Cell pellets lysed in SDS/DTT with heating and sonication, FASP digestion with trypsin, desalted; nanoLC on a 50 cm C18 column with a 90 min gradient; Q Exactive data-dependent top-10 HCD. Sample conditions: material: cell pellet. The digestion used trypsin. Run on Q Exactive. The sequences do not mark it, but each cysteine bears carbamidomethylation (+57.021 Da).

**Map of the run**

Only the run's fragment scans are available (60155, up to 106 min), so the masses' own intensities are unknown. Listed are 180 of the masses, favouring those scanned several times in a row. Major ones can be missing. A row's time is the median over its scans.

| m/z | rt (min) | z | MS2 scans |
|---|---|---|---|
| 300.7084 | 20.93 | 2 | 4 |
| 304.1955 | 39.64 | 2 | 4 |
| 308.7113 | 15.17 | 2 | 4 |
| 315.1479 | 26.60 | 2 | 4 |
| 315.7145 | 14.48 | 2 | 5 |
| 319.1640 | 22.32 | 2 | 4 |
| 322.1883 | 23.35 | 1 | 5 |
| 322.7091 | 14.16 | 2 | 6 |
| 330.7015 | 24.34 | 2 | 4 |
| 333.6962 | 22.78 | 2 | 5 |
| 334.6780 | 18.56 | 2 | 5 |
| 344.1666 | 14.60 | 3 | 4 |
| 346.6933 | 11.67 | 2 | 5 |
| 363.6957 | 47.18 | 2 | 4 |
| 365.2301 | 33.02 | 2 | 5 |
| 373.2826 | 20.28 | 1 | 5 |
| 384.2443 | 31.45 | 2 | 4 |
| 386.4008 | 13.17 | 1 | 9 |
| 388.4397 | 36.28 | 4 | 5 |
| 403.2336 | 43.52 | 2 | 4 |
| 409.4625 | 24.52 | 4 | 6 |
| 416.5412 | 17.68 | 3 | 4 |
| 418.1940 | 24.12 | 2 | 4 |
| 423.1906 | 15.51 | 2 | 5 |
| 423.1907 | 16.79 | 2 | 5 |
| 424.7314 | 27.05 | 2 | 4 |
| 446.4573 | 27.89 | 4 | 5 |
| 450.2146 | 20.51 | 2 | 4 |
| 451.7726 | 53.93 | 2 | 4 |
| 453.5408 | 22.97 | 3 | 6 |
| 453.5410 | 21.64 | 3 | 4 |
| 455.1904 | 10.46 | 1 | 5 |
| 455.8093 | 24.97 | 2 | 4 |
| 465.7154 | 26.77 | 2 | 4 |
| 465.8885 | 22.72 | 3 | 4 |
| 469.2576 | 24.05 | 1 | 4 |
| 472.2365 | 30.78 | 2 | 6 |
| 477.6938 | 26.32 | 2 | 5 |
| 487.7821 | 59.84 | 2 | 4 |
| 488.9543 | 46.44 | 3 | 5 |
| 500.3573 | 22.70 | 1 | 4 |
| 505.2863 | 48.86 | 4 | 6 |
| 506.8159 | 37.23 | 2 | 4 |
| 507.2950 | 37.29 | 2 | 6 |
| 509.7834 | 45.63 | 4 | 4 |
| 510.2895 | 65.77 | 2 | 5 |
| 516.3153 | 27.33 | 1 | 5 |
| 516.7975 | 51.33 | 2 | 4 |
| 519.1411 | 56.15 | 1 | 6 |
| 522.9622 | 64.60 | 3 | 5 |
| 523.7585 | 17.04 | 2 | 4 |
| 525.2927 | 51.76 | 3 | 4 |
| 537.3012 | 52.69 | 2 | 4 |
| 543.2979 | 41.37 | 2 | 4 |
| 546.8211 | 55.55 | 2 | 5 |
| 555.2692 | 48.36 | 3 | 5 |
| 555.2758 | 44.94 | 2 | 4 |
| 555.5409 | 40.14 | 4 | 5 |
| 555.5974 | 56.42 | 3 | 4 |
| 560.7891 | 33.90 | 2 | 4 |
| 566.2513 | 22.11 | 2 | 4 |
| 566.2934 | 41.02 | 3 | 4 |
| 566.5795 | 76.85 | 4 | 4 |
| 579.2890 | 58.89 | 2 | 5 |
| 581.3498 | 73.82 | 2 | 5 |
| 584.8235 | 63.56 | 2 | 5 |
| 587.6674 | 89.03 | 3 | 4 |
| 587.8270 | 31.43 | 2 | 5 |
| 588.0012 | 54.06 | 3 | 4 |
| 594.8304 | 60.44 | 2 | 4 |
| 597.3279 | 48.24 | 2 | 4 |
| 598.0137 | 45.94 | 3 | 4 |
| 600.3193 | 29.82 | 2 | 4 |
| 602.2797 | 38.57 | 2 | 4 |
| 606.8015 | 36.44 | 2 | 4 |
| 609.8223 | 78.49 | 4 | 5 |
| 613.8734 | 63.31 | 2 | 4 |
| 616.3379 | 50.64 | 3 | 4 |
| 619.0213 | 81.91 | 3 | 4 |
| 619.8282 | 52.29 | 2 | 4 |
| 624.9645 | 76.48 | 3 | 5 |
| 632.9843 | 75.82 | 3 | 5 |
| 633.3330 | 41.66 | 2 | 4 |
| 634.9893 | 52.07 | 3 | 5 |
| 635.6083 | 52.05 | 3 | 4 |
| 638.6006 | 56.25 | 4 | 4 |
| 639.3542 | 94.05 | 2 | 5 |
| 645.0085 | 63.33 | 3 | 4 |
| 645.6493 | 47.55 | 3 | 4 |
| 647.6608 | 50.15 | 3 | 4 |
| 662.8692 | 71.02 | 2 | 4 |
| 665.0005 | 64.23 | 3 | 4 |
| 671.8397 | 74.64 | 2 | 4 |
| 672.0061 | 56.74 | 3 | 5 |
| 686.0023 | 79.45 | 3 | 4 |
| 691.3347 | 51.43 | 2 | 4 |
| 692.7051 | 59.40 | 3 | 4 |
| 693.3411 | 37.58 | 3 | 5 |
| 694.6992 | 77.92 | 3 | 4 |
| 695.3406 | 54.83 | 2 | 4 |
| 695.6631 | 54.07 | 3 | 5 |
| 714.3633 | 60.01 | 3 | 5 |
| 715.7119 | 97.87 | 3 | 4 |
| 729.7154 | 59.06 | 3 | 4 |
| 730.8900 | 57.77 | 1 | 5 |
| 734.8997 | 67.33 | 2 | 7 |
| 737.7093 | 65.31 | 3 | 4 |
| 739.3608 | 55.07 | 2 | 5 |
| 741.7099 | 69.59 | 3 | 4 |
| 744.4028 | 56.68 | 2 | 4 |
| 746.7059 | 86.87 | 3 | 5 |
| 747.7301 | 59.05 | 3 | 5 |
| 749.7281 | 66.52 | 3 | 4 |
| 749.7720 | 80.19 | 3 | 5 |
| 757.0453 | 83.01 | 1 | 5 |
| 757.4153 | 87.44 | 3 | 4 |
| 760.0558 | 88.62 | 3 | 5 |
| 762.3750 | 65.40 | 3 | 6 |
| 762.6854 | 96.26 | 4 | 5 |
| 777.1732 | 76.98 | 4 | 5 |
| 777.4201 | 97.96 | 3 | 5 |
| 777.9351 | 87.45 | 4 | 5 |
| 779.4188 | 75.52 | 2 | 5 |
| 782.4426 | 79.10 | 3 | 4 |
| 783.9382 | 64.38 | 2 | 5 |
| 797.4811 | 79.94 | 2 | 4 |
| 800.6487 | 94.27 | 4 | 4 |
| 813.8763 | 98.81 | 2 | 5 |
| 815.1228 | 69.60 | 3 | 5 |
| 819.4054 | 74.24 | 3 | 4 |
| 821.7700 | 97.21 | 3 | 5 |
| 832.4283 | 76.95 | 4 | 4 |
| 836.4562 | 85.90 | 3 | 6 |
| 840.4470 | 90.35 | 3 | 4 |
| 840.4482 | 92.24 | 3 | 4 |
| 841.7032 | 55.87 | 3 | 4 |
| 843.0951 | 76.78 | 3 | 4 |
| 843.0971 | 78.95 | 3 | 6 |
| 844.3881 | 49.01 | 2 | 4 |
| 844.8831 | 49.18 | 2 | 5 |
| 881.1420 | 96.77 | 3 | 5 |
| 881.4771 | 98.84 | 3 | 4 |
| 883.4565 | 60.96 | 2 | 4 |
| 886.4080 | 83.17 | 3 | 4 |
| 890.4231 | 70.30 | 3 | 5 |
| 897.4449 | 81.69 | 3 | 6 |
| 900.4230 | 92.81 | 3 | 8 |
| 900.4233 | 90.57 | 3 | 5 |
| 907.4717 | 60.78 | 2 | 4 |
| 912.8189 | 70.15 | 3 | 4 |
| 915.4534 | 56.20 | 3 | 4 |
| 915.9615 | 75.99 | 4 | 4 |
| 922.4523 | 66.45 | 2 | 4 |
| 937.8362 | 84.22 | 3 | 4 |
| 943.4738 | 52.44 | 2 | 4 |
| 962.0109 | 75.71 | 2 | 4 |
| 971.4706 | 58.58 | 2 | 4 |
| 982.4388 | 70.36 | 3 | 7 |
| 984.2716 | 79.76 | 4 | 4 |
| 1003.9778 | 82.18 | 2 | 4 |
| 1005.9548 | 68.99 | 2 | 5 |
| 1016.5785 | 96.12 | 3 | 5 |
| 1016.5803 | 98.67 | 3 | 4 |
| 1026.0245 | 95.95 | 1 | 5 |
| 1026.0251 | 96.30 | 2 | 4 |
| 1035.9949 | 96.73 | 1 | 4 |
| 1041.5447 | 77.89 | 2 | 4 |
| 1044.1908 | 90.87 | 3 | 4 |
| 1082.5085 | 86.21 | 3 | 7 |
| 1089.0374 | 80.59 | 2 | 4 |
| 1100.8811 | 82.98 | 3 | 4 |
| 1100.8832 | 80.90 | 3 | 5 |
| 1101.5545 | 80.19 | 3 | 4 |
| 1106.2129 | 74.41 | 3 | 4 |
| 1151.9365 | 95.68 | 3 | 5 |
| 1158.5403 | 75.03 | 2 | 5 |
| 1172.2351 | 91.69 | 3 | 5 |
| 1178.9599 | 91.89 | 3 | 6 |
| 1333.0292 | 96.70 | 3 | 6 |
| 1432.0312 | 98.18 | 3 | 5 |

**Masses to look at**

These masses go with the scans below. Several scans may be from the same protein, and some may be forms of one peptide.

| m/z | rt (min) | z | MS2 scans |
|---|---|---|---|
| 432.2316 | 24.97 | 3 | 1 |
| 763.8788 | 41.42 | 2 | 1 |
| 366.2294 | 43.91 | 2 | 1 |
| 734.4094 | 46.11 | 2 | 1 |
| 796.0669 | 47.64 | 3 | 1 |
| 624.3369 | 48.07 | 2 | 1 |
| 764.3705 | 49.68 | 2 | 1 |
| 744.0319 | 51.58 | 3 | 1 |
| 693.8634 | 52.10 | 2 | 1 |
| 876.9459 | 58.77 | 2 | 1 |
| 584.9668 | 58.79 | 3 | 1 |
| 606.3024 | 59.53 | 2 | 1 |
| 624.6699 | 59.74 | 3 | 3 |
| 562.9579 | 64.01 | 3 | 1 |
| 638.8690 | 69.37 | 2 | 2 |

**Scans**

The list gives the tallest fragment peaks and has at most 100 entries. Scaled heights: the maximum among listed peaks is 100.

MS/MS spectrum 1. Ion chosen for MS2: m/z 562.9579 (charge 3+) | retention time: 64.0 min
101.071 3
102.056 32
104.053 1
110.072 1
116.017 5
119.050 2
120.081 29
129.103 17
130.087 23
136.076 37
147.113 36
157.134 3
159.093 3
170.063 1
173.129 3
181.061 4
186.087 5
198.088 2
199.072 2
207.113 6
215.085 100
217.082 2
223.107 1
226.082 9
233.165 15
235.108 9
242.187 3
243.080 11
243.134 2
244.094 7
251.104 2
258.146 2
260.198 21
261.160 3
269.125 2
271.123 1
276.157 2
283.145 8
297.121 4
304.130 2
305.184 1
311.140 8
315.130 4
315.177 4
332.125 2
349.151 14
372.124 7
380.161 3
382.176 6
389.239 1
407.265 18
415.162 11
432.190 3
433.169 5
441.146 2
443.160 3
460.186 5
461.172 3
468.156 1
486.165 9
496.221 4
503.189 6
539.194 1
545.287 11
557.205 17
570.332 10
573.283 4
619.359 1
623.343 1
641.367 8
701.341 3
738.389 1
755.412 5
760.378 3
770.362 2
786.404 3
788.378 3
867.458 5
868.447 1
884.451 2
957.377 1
Peptide call: MRDGLQSIYSFLEK - confident, 99%
Protein: Lipoprotein (FUT82_08365, A0AAE6M7M4, Treponema phagedenis)
Marked peaks:
y1	147.113
y2	276.157
y3	389.239
y5	623.343
y6	786.404
b5	573.283
b6	701.341
b7	788.378
y1-H2O	129.103
y1-NH3	130.087
y2-H2O	258.146
b2-NH3	271.123
b7-H2O	770.362
a5	545.287
a7	760.378
Q immonium	101.071
E immonium	102.056
M immonium	104.053
F immonium	120.081
Y immonium	136.076

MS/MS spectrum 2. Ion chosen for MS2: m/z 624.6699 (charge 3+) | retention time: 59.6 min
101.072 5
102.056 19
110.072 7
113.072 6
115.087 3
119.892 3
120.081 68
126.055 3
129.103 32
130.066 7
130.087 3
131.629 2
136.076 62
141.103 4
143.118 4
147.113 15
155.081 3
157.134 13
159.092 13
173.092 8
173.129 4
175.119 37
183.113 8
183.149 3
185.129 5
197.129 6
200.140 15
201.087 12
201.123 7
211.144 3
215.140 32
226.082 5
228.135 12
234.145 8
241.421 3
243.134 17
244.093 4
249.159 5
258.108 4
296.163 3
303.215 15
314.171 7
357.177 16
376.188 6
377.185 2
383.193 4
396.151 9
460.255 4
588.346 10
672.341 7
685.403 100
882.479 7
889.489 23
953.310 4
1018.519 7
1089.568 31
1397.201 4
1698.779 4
Peptide call: not identified

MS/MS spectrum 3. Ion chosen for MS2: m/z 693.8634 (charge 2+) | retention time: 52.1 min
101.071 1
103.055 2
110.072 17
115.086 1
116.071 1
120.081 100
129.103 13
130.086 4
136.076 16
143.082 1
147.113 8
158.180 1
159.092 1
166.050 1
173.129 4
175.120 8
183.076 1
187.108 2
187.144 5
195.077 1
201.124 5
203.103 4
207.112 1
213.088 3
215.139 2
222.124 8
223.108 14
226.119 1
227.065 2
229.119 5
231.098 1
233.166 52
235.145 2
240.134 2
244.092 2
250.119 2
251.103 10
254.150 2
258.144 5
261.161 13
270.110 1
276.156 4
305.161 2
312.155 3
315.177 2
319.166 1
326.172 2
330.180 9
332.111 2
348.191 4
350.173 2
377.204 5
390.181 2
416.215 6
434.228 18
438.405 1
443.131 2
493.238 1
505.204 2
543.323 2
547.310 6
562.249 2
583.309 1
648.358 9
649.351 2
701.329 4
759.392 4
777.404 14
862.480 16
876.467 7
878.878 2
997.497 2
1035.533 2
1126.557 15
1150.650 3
Peptide call: FLSYVETIGTEK - confident, 99%
Protein: Universal stress family protein (FUT82_10575, A0A0B7GYU9, Treponema phagedenis)
Marked peaks:
y1	147.113
y2	276.156
y3	377.204
y4	434.228
y5	547.310
y6	648.358
y7	777.404
y8	876.467
y10	1126.557
b2	261.161
b3	348.191
y1-H2O	129.103
y1-NH3	130.086
y2-H2O	258.144
y4-H2O	416.215
y7-H2O	759.392
b3-H2O	330.180
a2	233.166
int. LS-CO	173.129
int. TI-CO	187.144
int. LS	201.124
int. ET-CO	203.103
int. ET-H2O	213.088
int. TI	215.139
int. SY-CO	223.108
int. VE	229.119
int. ET	231.098
int. SY	251.103
int. SYV	350.173
F immonium	120.081
Y immonium	136.076

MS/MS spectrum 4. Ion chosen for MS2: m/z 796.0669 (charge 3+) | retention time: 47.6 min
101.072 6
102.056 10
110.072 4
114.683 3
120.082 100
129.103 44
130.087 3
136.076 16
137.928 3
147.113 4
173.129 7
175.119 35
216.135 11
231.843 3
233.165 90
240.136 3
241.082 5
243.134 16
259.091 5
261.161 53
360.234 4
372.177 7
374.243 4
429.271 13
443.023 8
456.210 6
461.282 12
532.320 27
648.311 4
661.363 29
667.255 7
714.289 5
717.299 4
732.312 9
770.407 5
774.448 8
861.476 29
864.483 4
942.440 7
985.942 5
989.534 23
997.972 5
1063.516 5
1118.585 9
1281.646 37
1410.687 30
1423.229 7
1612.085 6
Peptide call: IFIEEESKEYEQSLEATGKR - confident, 99%
Protein: Universal stress family protein (FUT82_10575, A0A0B7GYU9, Treponema phagedenis)
Marked peaks:
y1	175.119
y3	360.234
y4	461.282
y5	532.320
y6	661.363
y7	774.448
y8	861.476
y9	989.534
y10	1118.585
y11	1281.646
y12	1410.687
y16++	942.440
y18++	1063.516
b2	261.161
b3	374.243
y17-H2O++	997.972
a2	233.165
int. SK	216.135
int. EE-H2O	241.082
int. IE	243.134
int. EE	259.091
int. IEE	372.177
Q immonium	101.072
E immonium	102.056
F immonium	120.082
Y immonium	136.076

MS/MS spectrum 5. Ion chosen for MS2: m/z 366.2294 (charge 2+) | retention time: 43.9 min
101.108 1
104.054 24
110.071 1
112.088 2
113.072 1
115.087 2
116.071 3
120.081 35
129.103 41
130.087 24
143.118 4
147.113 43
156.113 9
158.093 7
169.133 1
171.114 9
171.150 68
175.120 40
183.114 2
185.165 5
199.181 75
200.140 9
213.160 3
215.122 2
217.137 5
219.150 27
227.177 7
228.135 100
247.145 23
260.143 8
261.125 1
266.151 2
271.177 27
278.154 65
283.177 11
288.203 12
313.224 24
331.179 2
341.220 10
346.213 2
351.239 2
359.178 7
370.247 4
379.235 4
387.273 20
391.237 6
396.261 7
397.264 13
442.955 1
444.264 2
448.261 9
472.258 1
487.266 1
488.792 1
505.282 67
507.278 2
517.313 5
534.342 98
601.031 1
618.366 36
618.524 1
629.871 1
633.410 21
Peptide call: LLGGLMK - confident, 99%
Protein: Lipoprotein (FUT82_08365, A0AAE6M7M4, Treponema phagedenis)
Marked peaks:
y1	147.113
y2	278.154
y3	391.237
y4	448.261
y5	505.282
y6	618.366
b2	227.177
b4	341.220
y1-H2O	129.103
y1-NH3	130.087
y2-H2O	260.143
y2-NH3	261.125
a2	199.181
a4	313.224
int. LGG	228.135
int. GGLM	359.178
K immonium	101.108
M immonium	104.054

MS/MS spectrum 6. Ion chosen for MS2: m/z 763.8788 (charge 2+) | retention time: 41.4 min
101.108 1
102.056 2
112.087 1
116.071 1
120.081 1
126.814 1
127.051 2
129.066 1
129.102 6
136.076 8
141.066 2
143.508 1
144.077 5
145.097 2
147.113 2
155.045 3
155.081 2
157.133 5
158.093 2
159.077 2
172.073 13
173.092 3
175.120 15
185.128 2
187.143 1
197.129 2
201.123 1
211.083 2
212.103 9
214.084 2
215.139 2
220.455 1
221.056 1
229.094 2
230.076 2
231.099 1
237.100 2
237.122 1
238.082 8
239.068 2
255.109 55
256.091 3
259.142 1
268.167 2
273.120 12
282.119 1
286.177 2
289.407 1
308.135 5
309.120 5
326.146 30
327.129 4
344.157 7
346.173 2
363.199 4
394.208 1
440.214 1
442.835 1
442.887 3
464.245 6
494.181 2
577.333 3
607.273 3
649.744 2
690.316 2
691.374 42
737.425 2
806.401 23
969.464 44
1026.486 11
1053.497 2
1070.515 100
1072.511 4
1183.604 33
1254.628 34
Peptide call: NGTAITYDNLTSTR - confident, 99%
Protein: Lipoprotein (FUT82_08365, A0AAE6M7M4, Treponema phagedenis)
Marked peaks:
y1	175.120
y3	363.199
y4	464.245
y5	577.333
y6	691.374
y7	806.401
y8	969.464
y9	1070.515
y10	1183.604
y11	1254.628
b2	172.073
b3	273.120
b4	344.157
y1-NH3	158.093
y2-NH3	259.142
y3-NH3	346.173
y9-NH3	1053.497
b2-NH3	155.045
b3-H2O	255.109
b3-NH3	256.091
b4-H2O	326.146
b4-NH3	327.129
b5-NH3	440.214
a2	144.077
int. GT-H2O	141.066
int. TA-CO	145.097
int. TA-H2O	155.081
int. AI-CO	157.133
int. GT	159.077
int. TA	173.092
int. AI	185.128
int. IT-CO	187.143
int. IT-H2O	197.129
int. IT	215.139
int. DN	230.076
int. TAI-H2O	268.167
int. TAI	286.177
R-NH3 immonium	112.087
Y immonium	136.076

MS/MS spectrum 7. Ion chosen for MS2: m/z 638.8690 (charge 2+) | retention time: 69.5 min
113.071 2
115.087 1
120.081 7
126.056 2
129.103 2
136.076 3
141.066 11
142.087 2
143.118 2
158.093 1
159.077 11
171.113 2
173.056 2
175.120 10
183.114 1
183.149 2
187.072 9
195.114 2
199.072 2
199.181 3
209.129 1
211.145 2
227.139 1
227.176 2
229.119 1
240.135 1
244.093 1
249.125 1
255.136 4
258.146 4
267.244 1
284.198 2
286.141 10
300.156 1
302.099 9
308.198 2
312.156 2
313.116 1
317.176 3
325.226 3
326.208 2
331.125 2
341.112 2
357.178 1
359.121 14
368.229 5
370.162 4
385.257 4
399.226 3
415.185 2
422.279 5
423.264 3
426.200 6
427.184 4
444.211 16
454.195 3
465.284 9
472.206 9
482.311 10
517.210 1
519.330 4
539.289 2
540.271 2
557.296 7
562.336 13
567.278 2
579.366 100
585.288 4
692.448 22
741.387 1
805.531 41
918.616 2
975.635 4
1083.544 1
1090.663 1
Peptide call: ENVELKLYIR - likely, 70%; alternatively ENVELLKYIR - unlikely, 20%
Protein: EAL domain, c-di-GMP-specific phosphodiesterase class I (Or its enzymatically inactive variant) (SAMN04487977_10496, A0A1H9FMR8, Treponema bryantii), if the peptide is right
Marked peaks, assuming the first:
y1	175.120
y5	692.448
y6	805.531
b2	244.093
b4	472.206
b5	585.288
y1-NH3	158.093
b4-H2O	454.195
b5-H2O	567.278
a4	444.211
a5	557.296
Y immonium	136.076

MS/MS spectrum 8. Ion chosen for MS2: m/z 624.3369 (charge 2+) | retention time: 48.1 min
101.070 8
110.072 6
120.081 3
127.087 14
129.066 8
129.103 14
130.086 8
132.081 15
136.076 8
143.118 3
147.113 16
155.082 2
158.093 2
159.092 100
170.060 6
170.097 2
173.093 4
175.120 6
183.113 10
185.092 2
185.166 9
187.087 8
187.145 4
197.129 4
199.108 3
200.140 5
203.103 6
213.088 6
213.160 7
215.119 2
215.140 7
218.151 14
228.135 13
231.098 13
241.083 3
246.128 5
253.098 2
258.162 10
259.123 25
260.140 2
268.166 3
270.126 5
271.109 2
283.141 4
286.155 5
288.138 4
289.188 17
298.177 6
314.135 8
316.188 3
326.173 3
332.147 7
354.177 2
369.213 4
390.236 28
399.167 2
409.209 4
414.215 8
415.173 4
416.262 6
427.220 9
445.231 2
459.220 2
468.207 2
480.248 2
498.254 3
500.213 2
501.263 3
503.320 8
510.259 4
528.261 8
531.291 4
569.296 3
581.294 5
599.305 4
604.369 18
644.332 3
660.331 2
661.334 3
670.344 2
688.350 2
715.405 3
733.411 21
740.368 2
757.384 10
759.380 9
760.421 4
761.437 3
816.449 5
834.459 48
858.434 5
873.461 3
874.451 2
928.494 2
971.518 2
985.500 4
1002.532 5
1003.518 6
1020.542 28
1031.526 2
Peptide call: GAVWTETLTAAK - confident, 99%
Protein: Universal stress family protein (FUT82_10575, A0A0B7GYU9, Treponema phagedenis)
Marked peaks:
y1	147.113
y2	218.151
y3	289.188
y4	390.236
y5	503.320
y6	604.369
y7	733.411
y8	834.459
y9	1020.542
b2	129.066
b3	228.135
b4	414.215
b8	858.434
y1-H2O	129.103
y1-NH3	130.086
y7-H2O	715.405
y8-H2O	816.449
y9-H2O	1002.532
y9-NH3	1003.518
a2	101.070
a3	200.140
int. TA-H2O	155.082
int. TA	173.093
int. TL-CO	187.145
int. TL-H2O	197.129
int. TE-CO	203.103
int. TE-H2O	213.088
int. TL	215.140
int. TE	231.098
int. VW-CO	258.162
int. WT-CO	260.140
int. WT-H2O	270.126
int. VW	286.155
int. WT	288.138
int. TLT-H2O	298.177
int. TET-H2O	314.135
int. TLT	316.188
int. TET	332.147
int. TETL	445.231
W immonium	159.092

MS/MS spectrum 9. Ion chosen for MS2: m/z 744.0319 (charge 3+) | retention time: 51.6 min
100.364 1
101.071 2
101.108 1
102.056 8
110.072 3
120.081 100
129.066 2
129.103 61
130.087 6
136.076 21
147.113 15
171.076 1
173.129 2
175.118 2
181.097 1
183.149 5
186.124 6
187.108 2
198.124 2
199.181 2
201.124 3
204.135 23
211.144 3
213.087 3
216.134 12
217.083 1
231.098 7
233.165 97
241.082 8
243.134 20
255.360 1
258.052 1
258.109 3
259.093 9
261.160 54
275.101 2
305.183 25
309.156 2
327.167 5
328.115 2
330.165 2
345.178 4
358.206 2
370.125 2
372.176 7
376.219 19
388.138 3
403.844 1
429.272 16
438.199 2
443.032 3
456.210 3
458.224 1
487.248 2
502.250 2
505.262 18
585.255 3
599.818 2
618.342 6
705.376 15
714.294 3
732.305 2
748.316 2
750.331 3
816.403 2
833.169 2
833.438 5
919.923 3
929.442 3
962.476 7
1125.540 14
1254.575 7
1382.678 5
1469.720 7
Relative to scan 4, the neutral mass is about 156.11 Da lighter. The peaks in common include that scan's b2. Moved by the same mass: scan 4's y3 to 204.135 (y2 here), y4 to 305.183 (y3 here), y5 to 376.219 (y4 here), y6 to 505.262 (y5 here), y7 to 618.342 (y6 here).
Peptide call: IFIEEESKEYEQSLEATGK - confident, 99%
Protein: Universal stress family protein (FUT82_10575, A0A0B7GYU9, Treponema phagedenis)
Marked peaks:
y1	147.113
y2	204.135
y3	305.183
y4	376.219
y5	505.262
y6	618.342
y7	705.376
y8	833.438
y9	962.476
y10	1125.540
y11	1254.575
y12	1382.678
y13	1469.720
b2	261.160
y1-H2O	129.103
y1-NH3	130.087
y2-H2O	186.124
y2-NH3	187.108
y4-H2O	358.206
y5-H2O	487.248
y8-NH3	816.403
y16-H2O++	919.923
a2	233.165
int. SL-CO	173.129
int. SK-H2O	198.124
int. SL	201.124
int. SK	216.134
int. ES	217.083
int. EE-CO	231.098
int. EE-H2O	241.082
int. IE	243.134
int. EQ	258.109
int. EE	259.093
int. ESK-H2O	327.167
int. SLE	330.165
int. ESK	345.178
int. EEE-H2O	370.125
int. IEE	372.176
int. EEE	388.138
int. EQSL	458.224
Q immonium	101.071
K immonium	101.108
E immonium	102.056
F immonium	120.081
Y immonium	136.076

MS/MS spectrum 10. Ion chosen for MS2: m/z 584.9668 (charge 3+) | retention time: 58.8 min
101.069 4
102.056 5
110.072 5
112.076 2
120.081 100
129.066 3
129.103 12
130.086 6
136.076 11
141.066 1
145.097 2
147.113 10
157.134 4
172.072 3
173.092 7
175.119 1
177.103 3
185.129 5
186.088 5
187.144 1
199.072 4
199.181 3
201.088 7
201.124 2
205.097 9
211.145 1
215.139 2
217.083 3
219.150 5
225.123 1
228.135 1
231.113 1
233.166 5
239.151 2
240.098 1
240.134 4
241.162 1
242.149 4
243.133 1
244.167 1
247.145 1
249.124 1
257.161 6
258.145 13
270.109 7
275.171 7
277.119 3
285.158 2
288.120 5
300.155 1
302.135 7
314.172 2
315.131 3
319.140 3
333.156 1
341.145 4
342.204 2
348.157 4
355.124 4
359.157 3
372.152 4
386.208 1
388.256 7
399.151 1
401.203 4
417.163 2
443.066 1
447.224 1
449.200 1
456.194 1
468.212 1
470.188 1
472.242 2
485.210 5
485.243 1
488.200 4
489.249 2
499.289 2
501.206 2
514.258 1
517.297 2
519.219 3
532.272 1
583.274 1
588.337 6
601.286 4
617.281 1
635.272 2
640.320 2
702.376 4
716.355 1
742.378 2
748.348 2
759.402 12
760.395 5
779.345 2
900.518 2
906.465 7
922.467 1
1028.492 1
Peptide call: IADTAEFVFGNAEIQK - confident, 99%
Protein: Lipoprotein (FUT82_08365, A0AAE6M7M4, Treponema phagedenis)
Marked peaks:
y1	147.113
y2	275.171
y3	388.256
y4	517.297
y5	588.337
y6	702.376
y7	759.402
y8	906.465
b2	185.129
b3	300.155
b4	401.203
b5	472.242
b6	601.286
b7	748.348
y1-H2O	129.103
y1-NH3	130.086
y2-H2O	257.161
y2-NH3	258.145
y4-H2O	499.289
y7-NH3	742.378
b6-H2O	583.274
a2	157.134
int. TA-CO	145.097
int. GN	172.072
int. TA	173.092
int. FG-CO	177.103
int. NA	186.088
int. DT-H2O	199.072
int. AE	201.088
int. FG	205.097
int. EI-CO	215.139
int. DT	217.083
int. FV-CO	219.150
int. EI-H2O	225.123
int. IQ	242.149
int. EI	243.133
int. FV	247.145
int. EF-CO	249.124
int. ADT-H2O	270.109
int. EF	277.119
int. ADT	288.120
int. TAE	302.135
int. AEI	314.172
int. NAE	315.131
int. FGN	319.140
int. AEF	348.157
int. ADTA	359.157
int. GNAE	372.152
int. DTAE	417.163
int. AEFV	447.224
int. TAEF	449.200
E immonium	102.056
F immonium	120.081

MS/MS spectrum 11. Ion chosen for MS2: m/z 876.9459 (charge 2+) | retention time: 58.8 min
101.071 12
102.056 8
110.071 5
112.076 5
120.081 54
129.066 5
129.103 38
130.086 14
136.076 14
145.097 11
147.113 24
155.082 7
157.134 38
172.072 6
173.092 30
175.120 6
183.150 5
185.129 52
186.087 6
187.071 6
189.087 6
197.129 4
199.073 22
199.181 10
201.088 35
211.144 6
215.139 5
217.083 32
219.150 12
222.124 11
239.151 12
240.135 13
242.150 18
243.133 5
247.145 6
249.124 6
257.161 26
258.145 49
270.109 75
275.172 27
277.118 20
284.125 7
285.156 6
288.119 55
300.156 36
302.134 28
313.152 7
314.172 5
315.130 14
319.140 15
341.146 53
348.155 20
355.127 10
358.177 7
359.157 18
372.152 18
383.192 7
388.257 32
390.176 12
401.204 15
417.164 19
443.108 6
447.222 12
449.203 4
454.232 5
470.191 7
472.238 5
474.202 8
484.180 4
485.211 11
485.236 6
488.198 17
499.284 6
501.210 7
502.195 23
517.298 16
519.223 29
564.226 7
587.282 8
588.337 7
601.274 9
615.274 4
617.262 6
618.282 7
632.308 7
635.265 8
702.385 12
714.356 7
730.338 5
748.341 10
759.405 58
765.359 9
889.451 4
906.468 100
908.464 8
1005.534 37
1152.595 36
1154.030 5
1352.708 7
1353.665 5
Same neutral mass as scan 10, in a different charge state and at about the same time. The peaks in common include that scan's y1, y2, y3, y4, y5, y6, y7 and y8.
Peptide call: IADTAEFVFGNAEIQK - confident, 99%
Protein: Lipoprotein (FUT82_08365, A0AAE6M7M4, Treponema phagedenis)
Marked peaks:
y1	147.113
y2	275.172
y3	388.257
y4	517.298
y5	588.337
y6	702.385
y7	759.405
y8	906.468
y9	1005.534
y10	1152.595
y12	1352.708
b2	185.129
b3	300.156
b4	401.204
b5	472.238
b6	601.274
b7	748.341
y1-H2O	129.103
y1-NH3	130.086
y2-H2O	257.161
y2-NH3	258.145
y4-H2O	499.284
y8-NH3	889.451
b4-H2O	383.192
b5-H2O	454.232
b7-H2O	730.338
a2	157.134
int. TA-CO	145.097
int. TA-H2O	155.082
int. GN	172.072
int. TA	173.092
int. NA	186.087
int. AD	187.071
int. DT-CO	189.087
int. DT-H2O	199.073
int. AE	201.088
int. EI-CO	215.139
int. DT	217.083
int. FV-CO	219.150
int. IQ	242.150
int. EI	243.133
int. FV	247.145
int. EF-CO	249.124
int. ADT-H2O	270.109
int. EF	277.118
int. TAE-H2O	284.125
int. ADT	288.119
int. TAE	302.134
int. AEI	314.172
int. NAE	315.130
int. FGN	319.140
int. AEF	348.155
int. ADTA	359.157
int. GNAE	372.152
int. FGNA	390.176
int. DTAE	417.164
int. AEFV	447.222
int. TAEF	449.203
Q immonium	101.071
E immonium	102.056
F immonium	120.081

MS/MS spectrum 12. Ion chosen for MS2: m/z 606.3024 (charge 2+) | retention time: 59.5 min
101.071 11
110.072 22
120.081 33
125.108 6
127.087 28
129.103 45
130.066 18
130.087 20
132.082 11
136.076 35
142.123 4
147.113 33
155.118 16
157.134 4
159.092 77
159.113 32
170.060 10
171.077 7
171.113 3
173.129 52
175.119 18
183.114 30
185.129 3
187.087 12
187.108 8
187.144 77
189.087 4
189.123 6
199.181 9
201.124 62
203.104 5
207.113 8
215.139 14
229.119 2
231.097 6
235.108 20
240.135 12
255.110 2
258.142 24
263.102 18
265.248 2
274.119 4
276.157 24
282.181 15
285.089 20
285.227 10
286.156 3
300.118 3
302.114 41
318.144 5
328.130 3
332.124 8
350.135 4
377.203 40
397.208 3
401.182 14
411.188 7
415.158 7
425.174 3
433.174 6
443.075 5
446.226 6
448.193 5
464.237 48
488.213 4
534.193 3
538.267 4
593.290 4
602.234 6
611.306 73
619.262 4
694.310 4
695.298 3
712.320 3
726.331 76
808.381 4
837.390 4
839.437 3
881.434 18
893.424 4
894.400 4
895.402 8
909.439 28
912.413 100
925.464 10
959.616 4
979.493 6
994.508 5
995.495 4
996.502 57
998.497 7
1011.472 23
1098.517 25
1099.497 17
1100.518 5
Peptide call: LSVWDFSTEK - confident, 99%
Protein: Lipoprotein (FUT82_08365, A0AAE6M7M4, Treponema phagedenis)
Marked peaks:
y1	147.113
y2	276.157
y3	377.203
y4	464.237
y5	611.306
y6	726.331
y7	912.413
y8	1011.472
y9	1098.517
b2	201.124
y1-H2O	129.103
y1-NH3	130.087
y2-H2O	258.142
y4-H2O	446.226
y5-H2O	593.290
y7-H2O	894.400
y7-NH3++	448.193
b2-H2O	183.114
b3-H2O	282.181
a2	173.129
int. SV-CO	159.113
int. ST-H2O	171.077
int. SV	187.108
int. ST	189.087
int. TE-CO	203.104
int. FS-CO	207.113
int. TE	231.097
int. FS	235.108
int. DF	263.102
int. WD-CO	274.119
int. VW	286.156
int. WD	302.114
int. DFS-H2O	332.124
int. DFS	350.135
int. VWD	401.182
int. SVWD	488.213
F immonium	120.081
W immonium	159.092

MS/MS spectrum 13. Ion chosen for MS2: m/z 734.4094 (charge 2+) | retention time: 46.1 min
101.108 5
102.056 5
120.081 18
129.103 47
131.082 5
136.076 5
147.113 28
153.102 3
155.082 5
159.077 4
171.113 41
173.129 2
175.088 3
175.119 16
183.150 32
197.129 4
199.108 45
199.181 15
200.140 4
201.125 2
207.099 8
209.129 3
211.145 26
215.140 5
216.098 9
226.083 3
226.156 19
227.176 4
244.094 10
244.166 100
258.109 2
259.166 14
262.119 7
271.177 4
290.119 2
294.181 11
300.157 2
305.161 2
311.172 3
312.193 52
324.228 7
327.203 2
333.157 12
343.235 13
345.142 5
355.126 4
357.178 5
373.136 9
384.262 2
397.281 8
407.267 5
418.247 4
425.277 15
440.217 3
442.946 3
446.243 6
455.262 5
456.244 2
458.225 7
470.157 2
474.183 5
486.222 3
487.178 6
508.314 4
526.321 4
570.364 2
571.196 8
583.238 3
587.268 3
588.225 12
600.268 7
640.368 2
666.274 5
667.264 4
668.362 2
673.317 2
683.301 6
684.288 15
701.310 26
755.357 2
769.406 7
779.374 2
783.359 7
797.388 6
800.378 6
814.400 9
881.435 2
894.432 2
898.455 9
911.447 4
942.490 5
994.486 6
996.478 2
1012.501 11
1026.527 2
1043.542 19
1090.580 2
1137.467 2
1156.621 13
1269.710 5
Peptide call: TPIITNEENIVPK - confident, 99%
Protein: a variant or close relative of Lipoprotein (FUT82_08365, A0AAE6M7M4, Treponema phagedenis)
Marked peaks:
y1	147.113
y2	244.166
y3	343.235
y5	570.364
y8	942.490
y9	1043.542
y10	1156.621
y11	1269.710
b2	199.108
b3	312.193
b4	425.277
b5	526.321
b6	640.368
b7	769.406
b8	898.455
b9	1012.501
y1-H2O	129.103
y2-H2O	226.156
b3-H2O	294.181
b4-H2O	407.267
b5-H2O	508.314
b8-NH3	881.435
b9-H2O	994.486
a2	171.113
a4	397.281
int. PI-CO	183.150
int. VP	197.129
int. II-CO	199.181
int. PI	211.145
int. IT	215.140
int. TN	216.098
int. NE-H2O	226.083
int. II	227.176
int. NE	244.094
int. PII	324.228
int. NIV	327.203
int. TNE	345.142
int. NEE-H2O	355.126
int. ENI	357.178
int. NEE	373.136
int. ENIV	456.244
int. ITNE	458.225
int. TNEE	474.183
int. EENI	486.222
int. NEEN	487.178
int. PIITNE	668.362
K immonium	101.108
E immonium	102.056

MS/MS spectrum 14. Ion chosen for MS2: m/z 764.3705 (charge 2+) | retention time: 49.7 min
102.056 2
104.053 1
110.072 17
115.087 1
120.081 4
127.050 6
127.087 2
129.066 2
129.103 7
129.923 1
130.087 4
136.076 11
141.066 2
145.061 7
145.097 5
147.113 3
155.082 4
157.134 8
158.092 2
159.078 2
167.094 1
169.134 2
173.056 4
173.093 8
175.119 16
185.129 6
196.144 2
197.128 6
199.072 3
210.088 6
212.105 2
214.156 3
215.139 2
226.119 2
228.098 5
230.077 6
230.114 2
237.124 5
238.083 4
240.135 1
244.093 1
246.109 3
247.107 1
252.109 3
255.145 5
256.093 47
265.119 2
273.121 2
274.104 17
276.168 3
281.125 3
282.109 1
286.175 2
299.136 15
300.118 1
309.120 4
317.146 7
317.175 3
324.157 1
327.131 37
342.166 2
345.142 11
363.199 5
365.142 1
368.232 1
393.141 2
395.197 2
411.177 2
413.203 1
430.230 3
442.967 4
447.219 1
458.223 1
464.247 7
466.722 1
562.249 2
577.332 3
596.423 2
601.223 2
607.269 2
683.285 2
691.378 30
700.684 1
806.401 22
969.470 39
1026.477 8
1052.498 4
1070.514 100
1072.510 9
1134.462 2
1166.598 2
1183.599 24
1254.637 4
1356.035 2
Relative to scan 6, this peptide measures about 0.98 Da heavier. Shared peaks include that scan's y4, y5, y6, y7, y8, y9, y10 and y11. Shifted by that mass: that scan's b2 to 173.056, b3 to 274.104, b4 to 345.142.
Peptide call: N[+0.9840]GTAITYDNLTSTR - confident, 99%
Protein: Lipoprotein (FUT82_08365, A0AAE6M7M4, Treponema phagedenis)
Marked peaks:
y1	175.119
y2	276.168
y3	363.199
y4	464.247
y5	577.332
y6	691.378
y7	806.401
y8	969.470
y9	1070.514
y10	1183.599
y11	1254.637
b2	173.056
b3	274.104
b4	345.142
b5	458.223
y1-NH3	158.092
y4-NH3	447.219
y9-H2O	1052.498
b3-H2O	256.093
b4-H2O	327.131
a2	145.061
a3	246.109
a4	317.146
a5	430.230
int. GT-H2O	141.066
int. TA-CO	145.097
int. TA-H2O	155.082
int. AI-CO	157.134
int. GT	159.078
int. TA	173.093
int. AI	185.129
int. IT-H2O	197.128
int. GTA-H2O	212.105
int. IT	215.139
int. DN	230.077
int. GTA	230.114
int. TY-CO	237.124
int. TY-H2O	247.107
int. TY	265.119
int. TAI	286.175
int. YDN	393.141
Y immonium	136.076

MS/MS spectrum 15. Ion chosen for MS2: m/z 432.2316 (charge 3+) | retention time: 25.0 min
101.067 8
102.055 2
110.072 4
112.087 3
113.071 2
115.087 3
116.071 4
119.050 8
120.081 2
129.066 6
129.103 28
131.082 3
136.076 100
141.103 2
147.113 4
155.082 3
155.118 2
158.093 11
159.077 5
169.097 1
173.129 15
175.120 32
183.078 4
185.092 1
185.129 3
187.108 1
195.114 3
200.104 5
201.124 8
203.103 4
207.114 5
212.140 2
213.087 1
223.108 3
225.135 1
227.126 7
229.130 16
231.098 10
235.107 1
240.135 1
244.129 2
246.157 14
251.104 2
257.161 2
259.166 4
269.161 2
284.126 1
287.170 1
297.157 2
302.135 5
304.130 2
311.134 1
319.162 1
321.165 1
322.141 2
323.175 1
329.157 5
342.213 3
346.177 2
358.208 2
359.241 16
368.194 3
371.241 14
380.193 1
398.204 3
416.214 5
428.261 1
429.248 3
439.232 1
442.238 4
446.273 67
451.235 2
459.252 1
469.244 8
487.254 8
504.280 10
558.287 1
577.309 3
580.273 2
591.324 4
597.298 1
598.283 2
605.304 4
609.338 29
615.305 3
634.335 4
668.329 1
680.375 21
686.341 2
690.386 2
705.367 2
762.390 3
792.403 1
Peptide call: GKTEAQAYSLAR - confident, 99%
Protein: Lipoprotein (FUT82_08365, A0AAE6M7M4, Treponema phagedenis)
Marked peaks:
y1	175.120
y2	246.157
y3	359.241
y4	446.273
y5	609.338
y6	680.375
b3	287.170
b4	416.214
b5	487.254
b5++	244.129
b6	615.305
b7	686.341
y1-NH3	158.093
y2-NH3	229.130
y3-NH3	342.213
y4-H2O	428.261
y4-NH3	429.248
y5-H2O	591.324
b2-NH3	169.097
b3-H2O	269.161
b4-H2O	398.204
b5-H2O	469.244
b6-H2O	597.298
b6-NH3	598.283
b7-H2O	668.329
int. SL-CO	173.129
int. LA	185.129
int. AQ	200.104
int. SL	201.124
int. TE-CO	203.103
int. AY-CO	207.114
int. TE-H2O	213.087
int. YS-CO	223.108
int. TE	231.098
int. AY	235.107
int. YS	251.104
int. TEA-H2O	284.126
int. TEA	302.135
int. AYS-H2O	304.130
int. AYS	322.141
E immonium	102.055
R-NH3 immonium	112.087
Y immonium	136.076

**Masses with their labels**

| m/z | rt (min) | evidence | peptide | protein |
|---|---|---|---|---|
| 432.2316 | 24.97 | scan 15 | GKTEAQAYSLAR | Lipoprotein (A0AAE6M7M4) |
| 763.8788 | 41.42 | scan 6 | NGTAITYDNLTSTR | Lipoprotein (A0AAE6M7M4) |
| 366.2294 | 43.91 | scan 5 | LLGGLMK | Lipoprotein (A0AAE6M7M4) |
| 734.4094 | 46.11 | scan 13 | TPIITNEENIVPK | a variant or close relative of Lipoprotein (A0AAE6M7M4) |
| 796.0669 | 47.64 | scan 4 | IFIEEESKEYEQSLEATGKR | Universal stress family protein (A0A0B7GYU9) |
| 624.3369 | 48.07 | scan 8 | GAVWTETLTAAK | Universal stress family protein (A0A0B7GYU9) |
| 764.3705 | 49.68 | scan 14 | N[+0.9840]GTAITYDNLTSTR | Lipoprotein (A0AAE6M7M4) |
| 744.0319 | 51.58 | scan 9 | IFIEEESKEYEQSLEATGK | Universal stress family protein (A0A0B7GYU9) |
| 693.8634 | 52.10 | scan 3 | FLSYVETIGTEK | Universal stress family protein (A0A0B7GYU9) |
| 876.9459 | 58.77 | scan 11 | IADTAEFVFGNAEIQK | Lipoprotein (A0AAE6M7M4) |
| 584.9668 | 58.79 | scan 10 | IADTAEFVFGNAEIQK | Lipoprotein (A0AAE6M7M4) |
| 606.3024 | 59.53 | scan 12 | LSVWDFSTEK | Lipoprotein (A0AAE6M7M4) |
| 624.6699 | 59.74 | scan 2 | no label | - |
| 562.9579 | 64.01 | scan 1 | MRDGLQSIYSFLEK | Lipoprotein (A0AAE6M7M4) |
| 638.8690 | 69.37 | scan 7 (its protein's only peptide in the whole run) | ENVELKLYIR (uncertain) | EAL domain, c-di-GMP-specific phosphodiesterase class I (Or its enzymatically inactive variant) (A0A1H9FMR8), if the peptide is right (rests on one peptide) |

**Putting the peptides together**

- Scans 1, 5, 6, 10, 11, 12, 13, 14 and 15: 7 peptides of Lipoprotein (FUT82_08365, A0AAE6M7M4, Treponema phagedenis) or of its close relatives.
- Scans 3, 4, 8 and 9: 4 peptides of Universal stress family protein (FUT82_10575, A0A0B7GYU9, Treponema phagedenis). These scans cover residues 56-87 and 98-109 of its 163 residues.